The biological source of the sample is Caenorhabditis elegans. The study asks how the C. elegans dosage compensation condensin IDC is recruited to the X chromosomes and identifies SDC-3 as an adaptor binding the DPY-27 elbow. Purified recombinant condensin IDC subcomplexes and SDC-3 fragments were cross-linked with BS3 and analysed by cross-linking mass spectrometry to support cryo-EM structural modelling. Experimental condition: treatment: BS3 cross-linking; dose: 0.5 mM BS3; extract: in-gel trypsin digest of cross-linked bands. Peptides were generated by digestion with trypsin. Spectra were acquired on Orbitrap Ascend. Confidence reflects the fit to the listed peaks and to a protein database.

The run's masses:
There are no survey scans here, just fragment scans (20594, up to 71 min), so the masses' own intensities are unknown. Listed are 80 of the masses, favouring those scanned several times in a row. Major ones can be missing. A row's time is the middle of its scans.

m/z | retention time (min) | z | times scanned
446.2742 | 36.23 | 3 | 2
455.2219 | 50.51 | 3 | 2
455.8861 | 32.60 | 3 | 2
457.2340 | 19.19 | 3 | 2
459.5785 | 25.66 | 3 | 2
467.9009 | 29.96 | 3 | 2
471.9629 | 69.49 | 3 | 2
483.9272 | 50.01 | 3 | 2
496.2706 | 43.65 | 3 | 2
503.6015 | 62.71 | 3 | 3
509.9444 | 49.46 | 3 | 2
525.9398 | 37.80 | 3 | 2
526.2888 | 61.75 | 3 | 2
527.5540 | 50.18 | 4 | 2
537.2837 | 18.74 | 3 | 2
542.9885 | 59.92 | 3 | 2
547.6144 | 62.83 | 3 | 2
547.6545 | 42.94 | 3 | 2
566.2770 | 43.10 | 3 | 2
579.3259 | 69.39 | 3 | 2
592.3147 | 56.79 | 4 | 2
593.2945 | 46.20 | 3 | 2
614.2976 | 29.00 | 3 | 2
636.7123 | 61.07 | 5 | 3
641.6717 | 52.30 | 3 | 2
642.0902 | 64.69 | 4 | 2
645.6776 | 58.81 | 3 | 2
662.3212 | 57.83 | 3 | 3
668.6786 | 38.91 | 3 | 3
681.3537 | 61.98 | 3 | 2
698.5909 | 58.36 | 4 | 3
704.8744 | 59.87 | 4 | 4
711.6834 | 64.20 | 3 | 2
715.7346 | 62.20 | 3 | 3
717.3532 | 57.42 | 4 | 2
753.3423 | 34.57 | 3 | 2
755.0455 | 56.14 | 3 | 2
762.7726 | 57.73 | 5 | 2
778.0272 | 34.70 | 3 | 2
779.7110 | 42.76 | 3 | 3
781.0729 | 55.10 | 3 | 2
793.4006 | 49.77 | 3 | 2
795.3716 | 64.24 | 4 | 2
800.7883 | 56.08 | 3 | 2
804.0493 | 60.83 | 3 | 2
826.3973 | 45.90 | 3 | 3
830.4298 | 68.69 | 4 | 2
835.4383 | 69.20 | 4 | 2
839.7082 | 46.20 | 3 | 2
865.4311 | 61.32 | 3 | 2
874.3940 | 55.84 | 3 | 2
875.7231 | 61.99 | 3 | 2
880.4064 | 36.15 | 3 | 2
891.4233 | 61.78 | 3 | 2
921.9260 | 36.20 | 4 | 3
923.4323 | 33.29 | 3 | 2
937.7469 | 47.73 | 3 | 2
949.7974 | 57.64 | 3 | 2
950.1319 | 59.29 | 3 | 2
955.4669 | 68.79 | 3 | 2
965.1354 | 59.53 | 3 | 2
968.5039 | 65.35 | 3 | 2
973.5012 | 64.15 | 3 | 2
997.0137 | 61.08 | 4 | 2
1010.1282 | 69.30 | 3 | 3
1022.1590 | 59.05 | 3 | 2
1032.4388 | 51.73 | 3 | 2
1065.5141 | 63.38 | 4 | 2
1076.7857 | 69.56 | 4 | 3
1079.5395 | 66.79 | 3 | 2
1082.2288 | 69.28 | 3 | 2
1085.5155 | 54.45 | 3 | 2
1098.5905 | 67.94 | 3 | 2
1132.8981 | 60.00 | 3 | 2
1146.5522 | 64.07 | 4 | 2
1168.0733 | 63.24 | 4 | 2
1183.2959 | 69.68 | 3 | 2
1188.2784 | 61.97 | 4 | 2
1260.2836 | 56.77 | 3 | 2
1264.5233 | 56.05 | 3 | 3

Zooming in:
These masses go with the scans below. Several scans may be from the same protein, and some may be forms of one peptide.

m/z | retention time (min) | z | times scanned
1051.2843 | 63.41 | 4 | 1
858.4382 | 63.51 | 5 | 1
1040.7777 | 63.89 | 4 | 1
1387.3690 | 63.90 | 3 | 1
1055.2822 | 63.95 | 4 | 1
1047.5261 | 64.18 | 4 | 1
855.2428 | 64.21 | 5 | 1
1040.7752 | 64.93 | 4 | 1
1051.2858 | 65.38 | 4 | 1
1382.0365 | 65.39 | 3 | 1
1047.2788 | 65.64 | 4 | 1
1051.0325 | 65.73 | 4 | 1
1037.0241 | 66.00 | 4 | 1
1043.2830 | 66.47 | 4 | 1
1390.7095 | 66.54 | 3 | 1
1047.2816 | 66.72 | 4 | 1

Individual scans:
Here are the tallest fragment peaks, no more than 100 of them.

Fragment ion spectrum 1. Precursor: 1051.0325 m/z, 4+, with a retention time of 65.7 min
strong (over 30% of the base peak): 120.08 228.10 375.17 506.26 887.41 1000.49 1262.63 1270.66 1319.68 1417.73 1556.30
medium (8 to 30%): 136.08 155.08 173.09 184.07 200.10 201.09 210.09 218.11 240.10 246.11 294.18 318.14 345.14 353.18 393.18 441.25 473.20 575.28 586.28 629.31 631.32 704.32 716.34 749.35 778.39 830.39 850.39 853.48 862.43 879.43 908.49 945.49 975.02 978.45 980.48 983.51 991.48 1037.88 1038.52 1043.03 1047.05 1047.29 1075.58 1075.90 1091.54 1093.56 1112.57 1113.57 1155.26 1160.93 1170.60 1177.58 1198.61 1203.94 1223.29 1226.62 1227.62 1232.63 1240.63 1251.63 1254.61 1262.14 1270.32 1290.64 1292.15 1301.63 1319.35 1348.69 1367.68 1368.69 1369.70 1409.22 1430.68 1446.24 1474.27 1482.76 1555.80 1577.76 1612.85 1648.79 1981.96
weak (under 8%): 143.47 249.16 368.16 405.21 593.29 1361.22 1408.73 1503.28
Match: (cam)-STFLSEQQLYLPTLGIENKPHVAFEMGLLGNSGMFFK
Estimated confidence: likely
Interpreted peaks:
- imm(F), 120.08
- imm(Y), 136.08
- a2, 218.11
- b2-18, 228.10
- b2, 246.11
- y2, 294.18
- SEQ internal, 345.14
- b3-18, 375.17
- b3, 393.18
- QLY internal, 405.21
- y3, 441.25
- SEQQ internal, 473.20
- b4, 506.26
- b5-18, 575.28
- b5, 593.29
- y5, 629.31
- b6-18, 704.32
- y6, 716.34
- y7, 830.39
- b7, 850.39
- y8, 887.41
- y26^3, 945.49
- b8, 978.45
- y18^2, 991.48
- y9, 1000.49
- b9, 1091.54
- y20^2, 1112.57
- y10, 1113.57
- y11, 1170.60
- b21^2, 1227.62
- y33^3, 1232.63
- b10, 1254.61
- y23^2, 1262.14
- y23^2 13C, 1262.63
- y34^3, 1270.32
- y34^3 13C, 1270.66
- y12, 1301.63
- y35^3, 1319.35
- y35^3 13C, 1319.68
- b11, 1367.68
- b11 13C, 1368.69
- b11 13C2, 1369.70
- y26-18^2, 1408.73
- y26-17^2, 1409.22
- y26^2, 1417.73
- y13, 1430.68
- y27^2, 1474.27
- y28^2, 1555.80
- y28^2 13C, 1556.30
- y14, 1577.76
- y15, 1648.79
- y18, 1981.96

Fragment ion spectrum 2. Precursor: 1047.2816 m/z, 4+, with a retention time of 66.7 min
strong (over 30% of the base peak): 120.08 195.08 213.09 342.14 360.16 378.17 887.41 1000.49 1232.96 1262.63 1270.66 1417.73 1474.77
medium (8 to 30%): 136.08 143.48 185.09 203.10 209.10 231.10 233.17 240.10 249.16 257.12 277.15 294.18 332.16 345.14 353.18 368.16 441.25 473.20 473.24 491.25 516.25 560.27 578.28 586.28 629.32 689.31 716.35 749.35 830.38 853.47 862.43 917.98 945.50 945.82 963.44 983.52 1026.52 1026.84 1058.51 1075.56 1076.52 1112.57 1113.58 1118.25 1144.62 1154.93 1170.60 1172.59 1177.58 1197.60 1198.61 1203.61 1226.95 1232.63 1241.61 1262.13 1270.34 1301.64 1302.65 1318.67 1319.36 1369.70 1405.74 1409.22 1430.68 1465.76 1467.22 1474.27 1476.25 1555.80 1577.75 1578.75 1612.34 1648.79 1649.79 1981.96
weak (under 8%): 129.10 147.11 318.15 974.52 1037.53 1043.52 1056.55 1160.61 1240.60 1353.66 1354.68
Match: (ac)-STFLSEQQLYLPTLGIENKPHVAFEMGLLGNSGMFFK
Estimated confidence: very likely
Interpreted peaks:
- imm(F), 120.08
- y1-18, 129.10
- imm(Y), 136.08
- y1, 147.11
- a2, 203.10
- b2-18, 213.09
- b2, 231.10
- QQ internal, 257.12
- y2-17, 277.15
- y2, 294.18
- SEQ internal, 345.14
- b3-18, 360.16
- b3, 378.17
- y3, 441.25
- SEQQ internal, 473.20
- b4-18, 473.24
- b4, 491.25
- b5-18, 560.27
- b5, 578.28
- y5, 629.32
- b6-18, 689.31
- y6, 716.35
- y7, 830.38
- y8, 887.41
- y26^3, 945.50
- b8, 963.44
- y9, 1000.49
- y28^3, 1037.53
- b9-18, 1058.51
- b9, 1076.52
- y20^2, 1112.57
- y10, 1113.58
- y31^3, 1160.61
- y11, 1170.60
- y32^3, 1203.61
- y33^3, 1232.63
- y33^3 13C, 1232.96
- y23^2, 1262.13
- y23^2 13C, 1262.63
- y34^3, 1270.34
- y12, 1301.64
- y12 13C, 1302.65
- y24^2, 1318.67
- y35^3, 1319.36
- b24-18^2, 1369.70
- y26-17^2, 1409.22
- y26^2, 1417.73
- y13, 1430.68
- y27-17^2, 1465.76
- y27^2, 1474.27
- y27^2 13C, 1474.77
- y28^2, 1555.80
- y14, 1577.75
- y14 13C, 1578.75
- y29^2, 1612.34
- y15, 1648.79
- y15 13C, 1649.79
- y18, 1981.96

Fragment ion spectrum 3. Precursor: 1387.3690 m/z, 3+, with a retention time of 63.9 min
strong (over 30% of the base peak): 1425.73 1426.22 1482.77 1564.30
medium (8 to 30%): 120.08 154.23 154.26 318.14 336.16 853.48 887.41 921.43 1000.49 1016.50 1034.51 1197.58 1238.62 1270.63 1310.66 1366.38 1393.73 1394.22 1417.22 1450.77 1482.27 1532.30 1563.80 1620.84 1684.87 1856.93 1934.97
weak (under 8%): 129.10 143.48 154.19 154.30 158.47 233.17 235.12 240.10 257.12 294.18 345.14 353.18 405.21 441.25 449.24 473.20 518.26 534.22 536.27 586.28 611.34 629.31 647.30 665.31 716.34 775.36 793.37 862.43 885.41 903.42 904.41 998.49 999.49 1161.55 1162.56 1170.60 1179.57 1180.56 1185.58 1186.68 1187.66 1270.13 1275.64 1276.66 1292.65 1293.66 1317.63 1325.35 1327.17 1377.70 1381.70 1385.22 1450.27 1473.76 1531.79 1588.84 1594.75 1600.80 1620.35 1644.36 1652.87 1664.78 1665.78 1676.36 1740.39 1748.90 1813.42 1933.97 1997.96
Against scan 2, the neutral mass is about 26.01 Da lighter. Recurring here: scan 2's y2, y3, y5, y6, y8, y9 and y11.
Match: STFLSEQQLYLPTLGIENKPHVAFEM(ox)GLLGNSGMFFK
Estimated confidence: near certain
Interpreted peaks:
- imm(F), 120.08
- y1-18, 129.10
- PH internal, 235.12
- QQ internal, 257.12
- y2, 294.18
- b3-18, 318.14
- b3, 336.16
- SEQ internal, 345.14
- QLY internal, 405.21
- y3, 441.25
- b4, 449.24
- SEQQ internal, 473.20
- b5-18, 518.26
- b5, 536.27
- PTLGIE internal, 611.34
- y5, 629.31
- b6-18, 647.30
- b6, 665.31
- y6, 716.34
- b7-18, 775.36
- b7, 793.37
- y8, 887.41
- b8-18, 903.42
- b8-17, 904.41
- b8, 921.43
- y18^2, 999.49
- y9, 1000.49
- b9-18, 1016.50
- b9, 1034.51
- y11, 1170.60
- b10-18, 1179.57
- b10-18 13C, 1180.56
- b10, 1197.58
- y23^2, 1270.13
- y23^2 13C, 1270.63
- y34^3, 1275.64
- b11-18, 1292.65
- b11-18 13C, 1293.66
- b11, 1310.66
- y12, 1317.63
- precursor-17^3, 1381.70
- y26-64^2, 1393.73
- y26-64^2 13C, 1394.22
- y26-17^2, 1417.22
- y26^2, 1425.73
- y26^2 13C, 1426.22
- y27-64^2, 1450.27
- y27^2, 1482.27
- y27^2 13C, 1482.77
- y28-64^2, 1531.79
- y28-64^2 13C, 1532.30
- y28^2, 1563.80
- y28^2 13C, 1564.30
- y29^2, 1620.35
- y29^2 13C, 1620.84
- y15, 1664.78
- y15 13C, 1665.78
- b35^2, 1933.97
- y18, 1997.96

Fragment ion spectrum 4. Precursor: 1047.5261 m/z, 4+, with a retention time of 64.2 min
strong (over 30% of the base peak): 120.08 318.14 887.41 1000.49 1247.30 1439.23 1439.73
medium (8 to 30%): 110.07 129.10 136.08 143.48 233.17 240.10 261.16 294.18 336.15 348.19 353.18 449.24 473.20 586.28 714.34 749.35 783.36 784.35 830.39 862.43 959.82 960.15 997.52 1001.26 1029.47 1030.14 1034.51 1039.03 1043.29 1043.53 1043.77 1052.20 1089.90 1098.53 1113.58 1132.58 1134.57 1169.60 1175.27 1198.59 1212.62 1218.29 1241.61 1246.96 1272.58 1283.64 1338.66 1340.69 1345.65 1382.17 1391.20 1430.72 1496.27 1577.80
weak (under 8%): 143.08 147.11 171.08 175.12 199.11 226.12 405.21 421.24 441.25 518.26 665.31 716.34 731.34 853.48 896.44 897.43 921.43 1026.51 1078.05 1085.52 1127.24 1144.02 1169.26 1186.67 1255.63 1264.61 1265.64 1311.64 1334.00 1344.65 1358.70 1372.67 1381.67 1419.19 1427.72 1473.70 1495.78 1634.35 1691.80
Match: no reliable match

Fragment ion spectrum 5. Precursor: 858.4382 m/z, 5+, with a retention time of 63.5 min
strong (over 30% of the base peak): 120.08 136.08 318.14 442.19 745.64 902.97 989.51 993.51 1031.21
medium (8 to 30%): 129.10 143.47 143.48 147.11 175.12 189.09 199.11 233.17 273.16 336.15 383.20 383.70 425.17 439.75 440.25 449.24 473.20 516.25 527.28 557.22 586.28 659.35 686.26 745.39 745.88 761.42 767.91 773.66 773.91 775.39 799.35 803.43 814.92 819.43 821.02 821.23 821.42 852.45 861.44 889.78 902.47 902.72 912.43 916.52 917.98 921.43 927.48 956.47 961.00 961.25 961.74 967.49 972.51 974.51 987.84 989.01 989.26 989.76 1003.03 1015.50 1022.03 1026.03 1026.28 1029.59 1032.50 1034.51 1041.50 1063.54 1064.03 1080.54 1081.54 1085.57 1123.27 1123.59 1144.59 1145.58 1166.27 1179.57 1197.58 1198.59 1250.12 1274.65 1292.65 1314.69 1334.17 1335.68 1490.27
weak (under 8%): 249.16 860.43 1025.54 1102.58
Relative to scan 3, the neutral mass is about 128.07 Da heavier. The peaks in common include scan 3's b3, b4, b8, b9 and b10. Shifted by that mass, divided by the ion's charge: scan 3's y18^2 to 1063.54 (y19^2 here), y23^2 to 1334.17 (y24^2 here).
Match: STFLSEQQLYLPTLGIENKPHVAFEMGLLGNSGM(ox)FFKK
Estimated confidence: very likely
Interpreted peaks:
- imm(F), 120.08
- y1-18, 129.10
- imm(Y), 136.08
- y1, 147.11
- b2, 189.09
- b3-18, 318.14
- b3, 336.15
- b4, 449.24
- SEQQ internal, 473.20
- y9^2, 516.25
- y7, 860.43
- y15^2, 861.44
- y24^3, 889.78
- b8, 921.43
- y25^3, 927.48
- y8-18, 956.47
- y27^3, 993.51
- y28^3, 1031.21
- b9, 1034.51
- y19^2, 1063.54
- y29^3, 1085.57
- y30^3, 1123.27
- y10, 1144.59
- b10-18, 1179.57
- b10, 1197.58
- b10 13C, 1198.59
- b11-18, 1292.65
- y12, 1314.69
- y24^2, 1334.17

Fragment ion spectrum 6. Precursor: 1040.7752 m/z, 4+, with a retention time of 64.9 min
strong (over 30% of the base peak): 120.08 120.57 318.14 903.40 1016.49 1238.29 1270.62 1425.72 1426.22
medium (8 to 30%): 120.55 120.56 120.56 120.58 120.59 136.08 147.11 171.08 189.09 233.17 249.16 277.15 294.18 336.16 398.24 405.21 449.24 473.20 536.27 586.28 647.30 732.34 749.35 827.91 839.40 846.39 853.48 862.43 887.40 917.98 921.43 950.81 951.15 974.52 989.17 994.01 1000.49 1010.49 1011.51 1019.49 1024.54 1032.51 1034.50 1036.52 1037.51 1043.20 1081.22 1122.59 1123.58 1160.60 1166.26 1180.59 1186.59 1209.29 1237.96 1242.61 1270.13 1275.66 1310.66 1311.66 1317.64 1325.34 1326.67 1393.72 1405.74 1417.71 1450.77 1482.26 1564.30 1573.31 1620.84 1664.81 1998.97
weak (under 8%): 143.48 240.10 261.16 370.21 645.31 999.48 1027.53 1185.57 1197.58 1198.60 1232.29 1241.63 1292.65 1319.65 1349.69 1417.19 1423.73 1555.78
Same neutral mass as scan 3, at another charge. A modification may sit on another residue here, which would move the fragments between the two sites. Recurring here: that scan's y2, y12, y15, y18^2, y23^2, y26^2, y27^2 and y34^3.
Match: STFLSEQQLYLPTLGIENKPHVAFEMGLLGNSGM(ox)FFK
Estimated confidence: near certain
Interpreted peaks:
- imm(F), 120.08
- imm(Y), 136.08
- y1, 147.11
- b2-18, 171.08
- b2, 189.09
- FL-28 internal, 233.17
- FL internal, 261.16
- y2-17, 277.15
- y2, 294.18
- b3-18, 318.14
- b3, 336.16
- QQL internal, 370.21
- LLGN internal, 398.24
- QLY internal, 405.21
- b4, 449.24
- SEQQ internal, 473.20
- b5, 536.27
- y5, 645.31
- b6-18, 647.30
- y6, 732.34
- y8-64, 839.40
- y7, 846.39
- y8, 903.40
- b8, 921.43
- y26^3, 950.81
- y26^3 13C, 951.15
- y18^2, 999.48
- y9, 1016.49
- b9, 1034.50
- precursor-17^4, 1036.52
- y11-64, 1122.59
- y11, 1186.59
- b10, 1197.58
- y33^3, 1237.96
- y22^2, 1241.63
- y23^2, 1270.13
- y34^3, 1275.66
- b11-18, 1292.65
- b11, 1310.66
- b11 13C, 1311.66
- y12, 1317.64
- y24^2, 1326.67
- y26-64^2, 1393.72
- y26-17^2, 1417.19
- y26^2, 1425.72
- y26^2 13C, 1426.22
- y27^2, 1482.26
- b28-17^2, 1564.30
- b29-17^2, 1620.84
- y15, 1664.81
- b36-17^2, 1998.97

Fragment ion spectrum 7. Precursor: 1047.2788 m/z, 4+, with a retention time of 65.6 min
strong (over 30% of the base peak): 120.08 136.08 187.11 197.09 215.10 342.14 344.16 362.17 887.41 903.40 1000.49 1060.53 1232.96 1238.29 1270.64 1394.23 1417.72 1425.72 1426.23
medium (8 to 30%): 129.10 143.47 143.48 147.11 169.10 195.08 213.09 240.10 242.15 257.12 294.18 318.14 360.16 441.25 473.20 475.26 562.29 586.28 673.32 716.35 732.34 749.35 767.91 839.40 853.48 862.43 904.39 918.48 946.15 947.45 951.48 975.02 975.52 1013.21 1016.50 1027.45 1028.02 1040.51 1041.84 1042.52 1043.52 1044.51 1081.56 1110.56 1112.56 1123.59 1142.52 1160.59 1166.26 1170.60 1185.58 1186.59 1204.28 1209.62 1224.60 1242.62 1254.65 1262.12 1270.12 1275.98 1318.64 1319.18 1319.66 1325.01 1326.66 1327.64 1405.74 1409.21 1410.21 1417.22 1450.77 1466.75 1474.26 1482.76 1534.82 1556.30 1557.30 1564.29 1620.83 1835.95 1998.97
Match: (+26)-STFLSEQQLYLPTLGIENKPHVAFEM(ox)GLLGNSGMFFK
Estimated confidence: long shot
Interpreted peaks:
- imm(F), 120.08
- y1-18, 129.10
- imm(Y), 136.08
- y1, 147.11
- a2, 187.11
- b2-18, 197.09
- b2, 215.10
- QL internal, 242.15
- QQ internal, 257.12
- y2, 294.18
- b3-18, 344.16
- b3, 362.17
- y3, 441.25
- SEQQ internal, 473.20
- b4, 475.26
- b5, 562.29
- b6-18, 673.32
- y6, 716.35
- y8, 887.41
- b8, 947.45
- y9, 1000.49
- b9-18, 1042.52
- b9-17, 1043.52
- b9-17 13C, 1044.51
- b9, 1060.53
- y11, 1170.60
- y23^2, 1270.12
- y23^2 13C, 1270.64
- b11-17, 1319.66
- y24^2, 1326.66
- y26-17^2, 1417.22
- y26^2, 1425.72
- b25-18^2, 1426.23

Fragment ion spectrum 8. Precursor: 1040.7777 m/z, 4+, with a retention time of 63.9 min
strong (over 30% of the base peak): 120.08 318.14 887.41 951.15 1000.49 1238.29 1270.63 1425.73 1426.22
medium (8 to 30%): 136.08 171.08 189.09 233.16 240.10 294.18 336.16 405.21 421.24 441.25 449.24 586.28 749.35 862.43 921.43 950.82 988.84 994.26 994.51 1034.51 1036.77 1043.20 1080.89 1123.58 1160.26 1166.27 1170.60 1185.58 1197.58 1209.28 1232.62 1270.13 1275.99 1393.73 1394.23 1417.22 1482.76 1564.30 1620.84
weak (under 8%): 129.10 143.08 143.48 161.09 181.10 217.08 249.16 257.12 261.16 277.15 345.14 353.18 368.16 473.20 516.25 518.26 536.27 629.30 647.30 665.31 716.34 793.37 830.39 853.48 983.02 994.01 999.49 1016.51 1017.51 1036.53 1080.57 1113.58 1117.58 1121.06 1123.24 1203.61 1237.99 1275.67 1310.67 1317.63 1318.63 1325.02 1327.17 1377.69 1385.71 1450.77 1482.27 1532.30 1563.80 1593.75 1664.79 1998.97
Same neutral mass as scan 3, in a different charge state and at about the same time. Shared peaks include scan 3's y11, y12, y15, y18^2, y23^2, y26^2, y27^2 and y28^2.
Match: STFLSEQQLYLPTLGIENKPHVAFEM(ox)GLLGNSGMFFK
Estimated confidence: near certain
Interpreted peaks:
- imm(F), 120.08
- y1-18, 129.10
- imm(Y), 136.08
- a2, 161.09
- b2-18, 171.08
- b2, 189.09
- SE internal, 217.08
- FL-28 internal, 233.16
- QQ internal, 257.12
- FL internal, 261.16
- y2-17, 277.15
- y2, 294.18
- b3-18, 318.14
- b3, 336.16
- SEQ internal, 345.14
- QLY internal, 405.21
- a4, 421.24
- y3, 441.25
- b4, 449.24
- SEQQ internal, 473.20
- b5-18, 518.26
- b5, 536.27
- b6-18, 647.30
- b6, 665.31
- y6, 716.34
- b7, 793.37
- y7, 830.39
- y8, 887.41
- b8, 921.43
- y26^3, 950.82
- y26^3 13C, 951.15
- y18^2, 999.49
- y9, 1000.49
- b27^3, 1016.51
- b9, 1034.51
- precursor-17^4, 1036.53
- precursor-17^4 13C, 1036.77
- y29^3, 1080.57
- y29^3 13C, 1080.89
- y10, 1113.58
- y30^3, 1123.24
- y30^3 13C, 1123.58
- y11, 1170.60
- b10, 1197.58
- y22-18^2, 1232.62
- y23^2, 1270.13
- y23^2 13C, 1270.63
- b11, 1310.67
- y12, 1317.63
- y12 13C, 1318.63
- y26-64^2, 1393.73
- y26-64^2 13C, 1394.23
- y26-17^2, 1417.22
- y26^2, 1425.73
- y26^2 13C, 1426.22
- y27^2, 1482.27
- y27^2 13C, 1482.76
- y28^2, 1563.80
- y28^2 13C, 1564.30
- y14, 1593.75
- y15, 1664.79
- b36-17^2, 1998.97

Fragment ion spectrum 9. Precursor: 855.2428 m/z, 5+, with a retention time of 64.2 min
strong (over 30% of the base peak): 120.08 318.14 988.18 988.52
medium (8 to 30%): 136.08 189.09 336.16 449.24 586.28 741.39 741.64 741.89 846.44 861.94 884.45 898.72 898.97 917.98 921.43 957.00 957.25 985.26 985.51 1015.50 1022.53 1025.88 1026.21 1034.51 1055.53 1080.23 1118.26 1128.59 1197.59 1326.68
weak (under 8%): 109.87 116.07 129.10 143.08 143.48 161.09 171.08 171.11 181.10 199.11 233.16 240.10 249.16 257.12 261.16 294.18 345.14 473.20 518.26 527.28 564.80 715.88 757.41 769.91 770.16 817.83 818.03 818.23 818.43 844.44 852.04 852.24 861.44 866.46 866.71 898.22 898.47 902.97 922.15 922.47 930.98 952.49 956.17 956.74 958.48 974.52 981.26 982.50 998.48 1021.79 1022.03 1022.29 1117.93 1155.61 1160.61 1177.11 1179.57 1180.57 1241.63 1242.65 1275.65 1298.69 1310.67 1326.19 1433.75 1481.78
Against scan 5, this peptide measures about 15.98 Da lighter. Recurring here: that scan's b2, b3, b4, b8, b9 and b10. Moved by the same mass, divided by the ion's charge: that scan's y7 to 844.44, y12 to 1298.69, y19^2 to 1055.53, y24^2 to 1326.19, y24^3 to 884.45.
Match: STFLSEQQLYLPTLGIENKPHVAFEMGLLGNSGMFFKK
Estimated confidence: very likely
Interpreted peaks:
- imm(F), 120.08
- y1-18, 129.10
- imm(Y), 136.08
- a2, 161.09
- b2-18, 171.08
- b2, 189.09
- b3-18, 318.14
- b3, 336.16
- SEQ internal, 345.14
- b4, 449.24
- SEQQ internal, 473.20
- b5-18, 518.26
- y10^2, 564.80
- y6, 757.41
- y7, 844.44
- y24^3, 884.45
- b8, 921.43
- y25^3, 922.15
- y8, 958.48
- y27^3, 988.18
- y27^3 13C, 988.52
- y9-17, 998.48
- y9, 1015.50
- y28^3, 1025.88
- y28^3 13C, 1026.21
- b9, 1034.51
- y19^2, 1055.53
- y29^3, 1080.23
- y30^3, 1117.93
- y30^3 13C, 1118.26
- y10, 1128.59
- y31^3, 1160.61
- b10-18, 1179.57
- b10-17, 1180.57
- b10, 1197.59
- b23-17^2, 1275.65
- y12, 1298.69
- b11, 1310.67
- y24^2, 1326.19
- y24^2 13C, 1326.68
- y27^2, 1481.78

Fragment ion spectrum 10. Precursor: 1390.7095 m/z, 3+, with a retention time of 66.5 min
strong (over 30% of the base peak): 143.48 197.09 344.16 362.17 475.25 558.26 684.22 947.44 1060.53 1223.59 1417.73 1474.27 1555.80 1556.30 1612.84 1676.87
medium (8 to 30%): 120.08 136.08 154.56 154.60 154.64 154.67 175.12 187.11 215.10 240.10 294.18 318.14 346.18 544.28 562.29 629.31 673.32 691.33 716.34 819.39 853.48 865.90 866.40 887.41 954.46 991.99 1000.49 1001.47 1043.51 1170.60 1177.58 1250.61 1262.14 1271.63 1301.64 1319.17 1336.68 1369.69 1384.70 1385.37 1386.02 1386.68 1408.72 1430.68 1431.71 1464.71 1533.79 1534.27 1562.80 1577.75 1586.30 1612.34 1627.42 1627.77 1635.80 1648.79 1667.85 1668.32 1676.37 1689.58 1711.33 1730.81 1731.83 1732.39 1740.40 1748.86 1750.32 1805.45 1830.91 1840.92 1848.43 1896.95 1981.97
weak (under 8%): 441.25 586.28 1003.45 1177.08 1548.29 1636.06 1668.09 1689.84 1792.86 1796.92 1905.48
Relative to scan 3, this peptide measures about 10.02 Da heavier. Shared peaks include that scan's y2, y3, y5, y6, y8, y9 and y11.
Match: (+26)-STFLSEQQLYLPTLGIENKPHVAFEMGLLGNSGMFFK
Estimated confidence: very likely
Interpreted peaks:
- imm(F), 120.08
- imm(Y), 136.08
- a2, 187.11
- b2-18, 197.09
- b2, 215.10
- y2, 294.18
- b3-18, 344.16
- b3, 362.17
- y3, 441.25
- b4, 475.25
- b5-18, 544.28
- b5, 562.29
- y5, 629.31
- b6-18, 673.32
- b6, 691.33
- y6, 716.34
- b7, 819.39
- y8, 887.41
- b8, 947.44
- y9, 1000.49
- b9, 1060.53
- y11, 1170.60
- y21^2, 1177.08
- y21^2 13C, 1177.58
- b10, 1223.59
- y23^2, 1262.14
- y12, 1301.64
- b11, 1336.68
- precursor-18^3, 1384.70
- y26-18^2, 1408.72
- y26^2, 1417.73
- y13, 1430.68
- y27^2, 1474.27
- y28^2, 1555.80
- y28^2 13C, 1556.30
- y14, 1577.75
- y29^2, 1612.34
- y29^2 13C, 1612.84
- y15, 1648.79
- y30-17^2, 1667.85
- y30^2, 1676.37
- y30^2 13C, 1676.87
- y31^2, 1740.40
- y33^2, 1848.43
- y18, 1981.97

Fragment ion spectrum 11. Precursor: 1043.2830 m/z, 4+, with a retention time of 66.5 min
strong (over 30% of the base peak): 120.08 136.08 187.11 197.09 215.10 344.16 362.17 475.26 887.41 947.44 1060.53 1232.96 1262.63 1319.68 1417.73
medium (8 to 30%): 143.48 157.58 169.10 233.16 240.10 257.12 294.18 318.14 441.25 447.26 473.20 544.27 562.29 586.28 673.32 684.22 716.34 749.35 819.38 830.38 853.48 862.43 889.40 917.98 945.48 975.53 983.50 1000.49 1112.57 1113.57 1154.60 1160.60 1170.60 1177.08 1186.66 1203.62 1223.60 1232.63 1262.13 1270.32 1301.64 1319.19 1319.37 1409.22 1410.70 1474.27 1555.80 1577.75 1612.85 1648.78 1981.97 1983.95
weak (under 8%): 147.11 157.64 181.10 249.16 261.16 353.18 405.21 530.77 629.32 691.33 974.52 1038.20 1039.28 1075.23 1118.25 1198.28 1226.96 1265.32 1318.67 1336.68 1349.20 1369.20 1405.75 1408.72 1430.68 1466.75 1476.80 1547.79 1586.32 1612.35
Same neutral mass as scan 10, in a different charge state and at about the same time. Shared peaks include scan 10's y15, y18, y21^2, y23^2, y26^2, y27^2, y28^2 and y29^2.
Match: (+26)-STFLSEQQLYLPTLGIENKPHVAFEMGLLGNSGMFFK
Estimated confidence: very likely
Interpreted peaks:
- imm(F), 120.08
- imm(Y), 136.08
- y1, 147.11
- a2, 187.11
- b2-18, 197.09
- b2, 215.10
- FL-28 internal, 233.16
- QQ internal, 257.12
- FL internal, 261.16
- y2, 294.18
- b3-18, 344.16
- b3, 362.17
- QLY internal, 405.21
- y3, 441.25
- a4, 447.26
- SEQQ internal, 473.20
- b4, 475.26
- b5-18, 544.27
- b5, 562.29
- y5, 629.32
- b6-18, 673.32
- b6, 691.33
- y6, 716.34
- b7, 819.38
- y7, 830.38
- y8, 887.41
- y26^3, 945.48
- b8, 947.44
- y9, 1000.49
- b9, 1060.53
- y29^3, 1075.23
- y20^2, 1112.57
- y10, 1113.57
- y31^3, 1160.60
- y11, 1170.60
- y21^2, 1177.08
- y32^3, 1203.62
- b10, 1223.60
- y33^3, 1232.63
- y33^3 13C, 1232.96
- y23^2, 1262.13
- y23^2 13C, 1262.63
- y34^3, 1270.32
- y12, 1301.64
- y24^2, 1318.67
- b11, 1336.68
- y25^2, 1369.20
- y26-18^2, 1408.72
- y26-17^2, 1409.22
- y26^2, 1417.73
- y13, 1430.68
- y27^2, 1474.27
- y28^2, 1555.80
- y14, 1577.75
- y29^2, 1612.35
- y29^2 13C, 1612.85
- y15, 1648.78
- y18, 1981.97

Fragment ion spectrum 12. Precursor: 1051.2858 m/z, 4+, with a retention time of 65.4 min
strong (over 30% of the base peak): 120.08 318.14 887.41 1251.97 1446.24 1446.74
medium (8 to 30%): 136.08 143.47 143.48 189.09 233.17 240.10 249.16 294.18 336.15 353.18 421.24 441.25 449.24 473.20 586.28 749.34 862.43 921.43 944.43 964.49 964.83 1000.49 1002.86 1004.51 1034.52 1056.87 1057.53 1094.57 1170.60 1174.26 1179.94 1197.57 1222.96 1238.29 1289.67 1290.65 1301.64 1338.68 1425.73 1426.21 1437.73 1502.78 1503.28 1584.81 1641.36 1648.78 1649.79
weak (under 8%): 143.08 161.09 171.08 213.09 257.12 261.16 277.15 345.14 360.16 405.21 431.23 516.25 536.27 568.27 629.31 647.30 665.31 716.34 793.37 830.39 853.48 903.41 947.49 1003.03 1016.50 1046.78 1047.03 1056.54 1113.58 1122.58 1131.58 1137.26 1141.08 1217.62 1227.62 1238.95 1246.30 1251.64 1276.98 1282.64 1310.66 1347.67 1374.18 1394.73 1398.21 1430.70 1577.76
Match: STFLSEQQLYLPTLGIENK(cm)PHVAFEMGLLGNSGMFFK
Estimated confidence: long shot
Interpreted peaks:
- imm(F), 120.08
- imm(Y), 136.08
- a2, 161.09
- b2-18, 171.08
- b2, 189.09
- FL-28 internal, 233.17
- QQ internal, 257.12
- FL internal, 261.16
- y2-17, 277.15
- y2, 294.18
- b3-18, 318.14
- b3, 336.15
- SEQ internal, 345.14
- QLY internal, 405.21
- a4, 421.24
- b4-18, 431.23
- y3, 441.25
- b4, 449.24
- SEQQ internal, 473.20
- b5, 536.27
- y5, 629.31
- b6-18, 647.30
- b6, 665.31
- y6, 716.34
- b7, 793.37
- y7, 830.39
- y8, 887.41
- b8-18, 903.41
- b8, 921.43
- y26^3, 964.83
- y9, 1000.49
- b9-18, 1016.50
- b9, 1034.52
- precursor-18^4, 1046.78
- precursor-17^4, 1047.03
- y28^3, 1056.87
- y29^3, 1094.57
- y10, 1113.58
- y30^3, 1137.26
- y11, 1170.60
- y31^3, 1179.94
- b10, 1197.57
- y32^3, 1222.96
- y33^3, 1251.97
- y23-17^2, 1282.64
- y34^3, 1289.67
- y12, 1301.64
- b11, 1310.66
- y35^3, 1338.68
- y24^2, 1347.67
- y25^2, 1398.21
- y13, 1430.70
- y26-18^2, 1437.73
- y26^2, 1446.74
- y27^2, 1503.28
- y14, 1577.76
- y28^2, 1584.81
- y29^2, 1641.36
- y15, 1648.78
- y15 13C, 1649.79

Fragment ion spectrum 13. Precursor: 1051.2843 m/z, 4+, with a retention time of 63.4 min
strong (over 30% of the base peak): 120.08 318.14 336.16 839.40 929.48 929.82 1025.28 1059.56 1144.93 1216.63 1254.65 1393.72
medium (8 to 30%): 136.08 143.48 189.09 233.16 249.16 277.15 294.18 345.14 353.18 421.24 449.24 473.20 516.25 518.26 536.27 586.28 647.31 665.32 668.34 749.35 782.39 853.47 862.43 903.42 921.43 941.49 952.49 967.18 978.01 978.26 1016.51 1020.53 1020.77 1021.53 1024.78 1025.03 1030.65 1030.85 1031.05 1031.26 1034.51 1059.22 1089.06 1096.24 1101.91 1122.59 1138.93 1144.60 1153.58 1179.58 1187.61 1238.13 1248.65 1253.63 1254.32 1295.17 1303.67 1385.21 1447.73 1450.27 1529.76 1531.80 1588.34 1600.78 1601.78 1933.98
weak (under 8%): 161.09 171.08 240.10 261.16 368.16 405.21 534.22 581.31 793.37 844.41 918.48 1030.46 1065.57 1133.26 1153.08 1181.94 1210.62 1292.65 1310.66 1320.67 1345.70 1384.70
Match: no confident match

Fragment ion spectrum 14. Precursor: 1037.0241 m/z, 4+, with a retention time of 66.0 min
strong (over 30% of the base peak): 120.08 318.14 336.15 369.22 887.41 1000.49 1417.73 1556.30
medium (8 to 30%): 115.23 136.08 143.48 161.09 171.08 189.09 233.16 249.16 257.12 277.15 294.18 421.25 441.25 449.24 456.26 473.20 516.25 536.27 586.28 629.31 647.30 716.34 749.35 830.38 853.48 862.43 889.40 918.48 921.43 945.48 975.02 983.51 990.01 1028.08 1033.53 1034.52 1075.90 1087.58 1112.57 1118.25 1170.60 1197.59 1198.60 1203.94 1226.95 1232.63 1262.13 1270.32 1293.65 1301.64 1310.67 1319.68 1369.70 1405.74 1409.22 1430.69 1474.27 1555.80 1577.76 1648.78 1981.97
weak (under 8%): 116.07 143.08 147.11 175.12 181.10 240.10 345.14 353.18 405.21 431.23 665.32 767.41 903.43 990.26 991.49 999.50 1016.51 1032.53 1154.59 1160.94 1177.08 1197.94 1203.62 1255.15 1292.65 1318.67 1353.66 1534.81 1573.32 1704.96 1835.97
Match: STFLSEQQLYLPTLGIENKPHVAFEMGLLGNSGMFFK isolated at M+1
Estimated confidence: very likely
Interpreted peaks:
- imm(F), 120.08
- imm(Y), 136.08
- y1, 147.11
- a2, 161.09
- b2-18, 171.08
- b2, 189.09
- QQ internal, 257.12
- y2-17, 277.15
- y2, 294.18
- b3-18, 318.14
- b3, 336.15
- SEQ internal, 345.14
- QLY internal, 405.21
- a4, 421.25
- b4-18, 431.23
- y3, 441.25
- b4, 449.24
- SEQQ internal, 473.20
- b5, 536.27
- y5, 629.31
- b6-18, 647.30
- b6, 665.32
- y6, 716.34
- y7, 830.38
- y8, 887.41
- b8-18, 903.43
- b8, 921.43
- y26^3, 945.48
- y18^2, 991.49
- y9, 1000.49
- b9-18, 1016.51
- precursor-17^4, 1032.53
- b9, 1034.52
- y11, 1170.60
- y21^2, 1177.08
- b10, 1197.59
- y32^3, 1203.62
- y32^3 13C, 1203.94
- y33^3, 1232.63
- y23^2, 1262.13
- y34^3, 1270.32
- b11-18, 1292.65
- b11-18 13C, 1293.65
- y12, 1301.64
- b11, 1310.67
- y24^2, 1318.67
- y26-17^2, 1409.22
- y26^2, 1417.73
- y13, 1430.69
- y27^2, 1474.27
- y28^2, 1555.80
- y28^2 13C, 1556.30
- y14, 1577.76
- y15, 1648.78
- y18, 1981.97

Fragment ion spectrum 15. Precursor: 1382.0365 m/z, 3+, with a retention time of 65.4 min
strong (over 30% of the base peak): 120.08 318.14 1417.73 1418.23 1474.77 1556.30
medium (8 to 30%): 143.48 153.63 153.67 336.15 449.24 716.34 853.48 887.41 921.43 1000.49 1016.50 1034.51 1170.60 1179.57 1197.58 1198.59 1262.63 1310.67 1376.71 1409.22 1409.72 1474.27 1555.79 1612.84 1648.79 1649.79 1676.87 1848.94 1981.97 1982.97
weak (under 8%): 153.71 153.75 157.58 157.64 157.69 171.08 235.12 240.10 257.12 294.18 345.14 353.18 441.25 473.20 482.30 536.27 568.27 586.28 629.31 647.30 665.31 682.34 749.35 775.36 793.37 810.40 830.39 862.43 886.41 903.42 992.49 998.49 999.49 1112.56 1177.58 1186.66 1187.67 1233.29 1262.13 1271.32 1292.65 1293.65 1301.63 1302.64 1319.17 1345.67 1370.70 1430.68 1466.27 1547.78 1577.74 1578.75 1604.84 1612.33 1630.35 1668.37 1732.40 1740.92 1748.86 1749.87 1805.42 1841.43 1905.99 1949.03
Against scan 6, the neutral mass is about 15.98 Da lighter. The peaks in common include that scan's b3, b4, b5, b8, b9, b10, b11 and y2. Shifted by that mass: that scan's y6 to 716.34, y7 to 830.39, y8 to 887.41, y9 to 1000.49, y11 to 1170.60.
Match: STFLSEQQLYLPTLGIENKPHVAFEMGLLGNSGMFFK
Estimated confidence: near certain
Interpreted peaks:
- imm(F), 120.08
- b2-18, 171.08
- PH internal, 235.12
- QQ internal, 257.12
- y2, 294.18
- b3-18, 318.14
- b3, 336.15
- SEQ internal, 345.14
- y3, 441.25
- b4, 449.24
- SEQQ internal, 473.20
- PTLGI internal, 482.30
- b5, 536.27
- y5, 629.31
- b6-18, 647.30
- b6, 665.31
- y6, 716.34
- b7-18, 775.36
- b7, 793.37
- y7, 830.39
- y8, 887.41
- b8-18, 903.42
- b8, 921.43
- y9, 1000.49
- b9-18, 1016.50
- b9, 1034.51
- y20^2, 1112.56
- y11, 1170.60
- b10-18, 1179.57
- b10, 1197.58
- b10 13C, 1198.59
- y23^2, 1262.13
- b11-18, 1292.65
- b11-17, 1293.65
- y12, 1301.63
- y12 13C, 1302.64
- b11, 1310.67
- y26-17^2, 1409.22
- y26-17^2 13C, 1409.72
- y26^2, 1417.73
- y13, 1430.68
- y27^2, 1474.27
- y28^2, 1555.79
- y14, 1577.74
- y14 13C, 1578.75
- y29^2, 1612.33
- y15, 1648.79
- y15 13C, 1649.79
- b32-17^2, 1749.87
- y18, 1981.97
- y18 13C, 1982.97

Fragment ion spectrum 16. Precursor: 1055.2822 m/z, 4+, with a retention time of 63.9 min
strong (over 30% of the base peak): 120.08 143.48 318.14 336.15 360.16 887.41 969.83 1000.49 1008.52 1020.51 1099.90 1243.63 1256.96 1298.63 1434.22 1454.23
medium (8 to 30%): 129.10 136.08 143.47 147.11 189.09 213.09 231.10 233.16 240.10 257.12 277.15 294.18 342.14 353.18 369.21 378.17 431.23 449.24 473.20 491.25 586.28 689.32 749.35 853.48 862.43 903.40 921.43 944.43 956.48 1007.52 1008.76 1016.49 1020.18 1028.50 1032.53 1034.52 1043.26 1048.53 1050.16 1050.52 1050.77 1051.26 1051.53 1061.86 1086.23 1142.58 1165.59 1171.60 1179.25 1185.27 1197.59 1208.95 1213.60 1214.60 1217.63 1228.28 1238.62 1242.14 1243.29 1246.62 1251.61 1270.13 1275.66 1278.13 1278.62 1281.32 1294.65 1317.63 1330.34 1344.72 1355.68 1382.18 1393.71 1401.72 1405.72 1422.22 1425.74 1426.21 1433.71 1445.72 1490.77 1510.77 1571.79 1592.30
Match: none found

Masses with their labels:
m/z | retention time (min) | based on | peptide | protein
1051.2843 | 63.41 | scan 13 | no label | -
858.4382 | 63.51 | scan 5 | STFLSEQQLYLPTLGIENKPHVAFEMGLLGNSGM(ox)FFKK | dpy-26
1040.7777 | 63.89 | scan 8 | STFLSEQQLYLPTLGIENKPHVAFEM(ox)GLLGNSGMFFK | dpy-26
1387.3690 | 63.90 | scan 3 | STFLSEQQLYLPTLGIENKPHVAFEM(ox)GLLGNSGMFFK | dpy-26
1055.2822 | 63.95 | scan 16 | no label | -
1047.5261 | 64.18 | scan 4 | no label | -
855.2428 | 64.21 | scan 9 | STFLSEQQLYLPTLGIENKPHVAFEMGLLGNSGMFFKK | dpy-26
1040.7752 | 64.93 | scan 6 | STFLSEQQLYLPTLGIENKPHVAFEMGLLGNSGM(ox)FFK | dpy-26
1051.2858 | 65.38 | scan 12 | STFLSEQQLYLPTLGIENK(cm)PHVAFEMGLLGNSGMFFK (only a guess) | dpy-26, if the peptide is right
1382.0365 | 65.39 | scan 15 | STFLSEQQLYLPTLGIENKPHVAFEMGLLGNSGMFFK | dpy-26
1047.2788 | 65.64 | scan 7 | (+26)-STFLSEQQLYLPTLGIENKPHVAFEM(ox)GLLGNSGMFFK (only a guess) | dpy-26, if the peptide is right
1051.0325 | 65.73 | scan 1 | (cam)-STFLSEQQLYLPTLGIENKPHVAFEMGLLGNSGMFFK (uncertain) | dpy-26, if the peptide is right
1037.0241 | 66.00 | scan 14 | STFLSEQQLYLPTLGIENKPHVAFEMGLLGNSGMFFK isolated at M+1 | dpy-26
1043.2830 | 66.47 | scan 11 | (+26)-STFLSEQQLYLPTLGIENKPHVAFEMGLLGNSGMFFK | dpy-26
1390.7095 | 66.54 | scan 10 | (+26)-STFLSEQQLYLPTLGIENKPHVAFEMGLLGNSGMFFK | dpy-26
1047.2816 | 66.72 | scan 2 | (ac)-STFLSEQQLYLPTLGIENKPHVAFEMGLLGNSGMFFK | dpy-26

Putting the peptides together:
- Scans 2, 3, 5, 6, 8, 9, 10, 11, 14 and 15: 2 peptides of Condensin complex subunit dpy-26 (dpy-26, G5EGE9). These scans cover residues 819-856 of its 1263 residues. Scans 1, 7 and 12 may belong here too.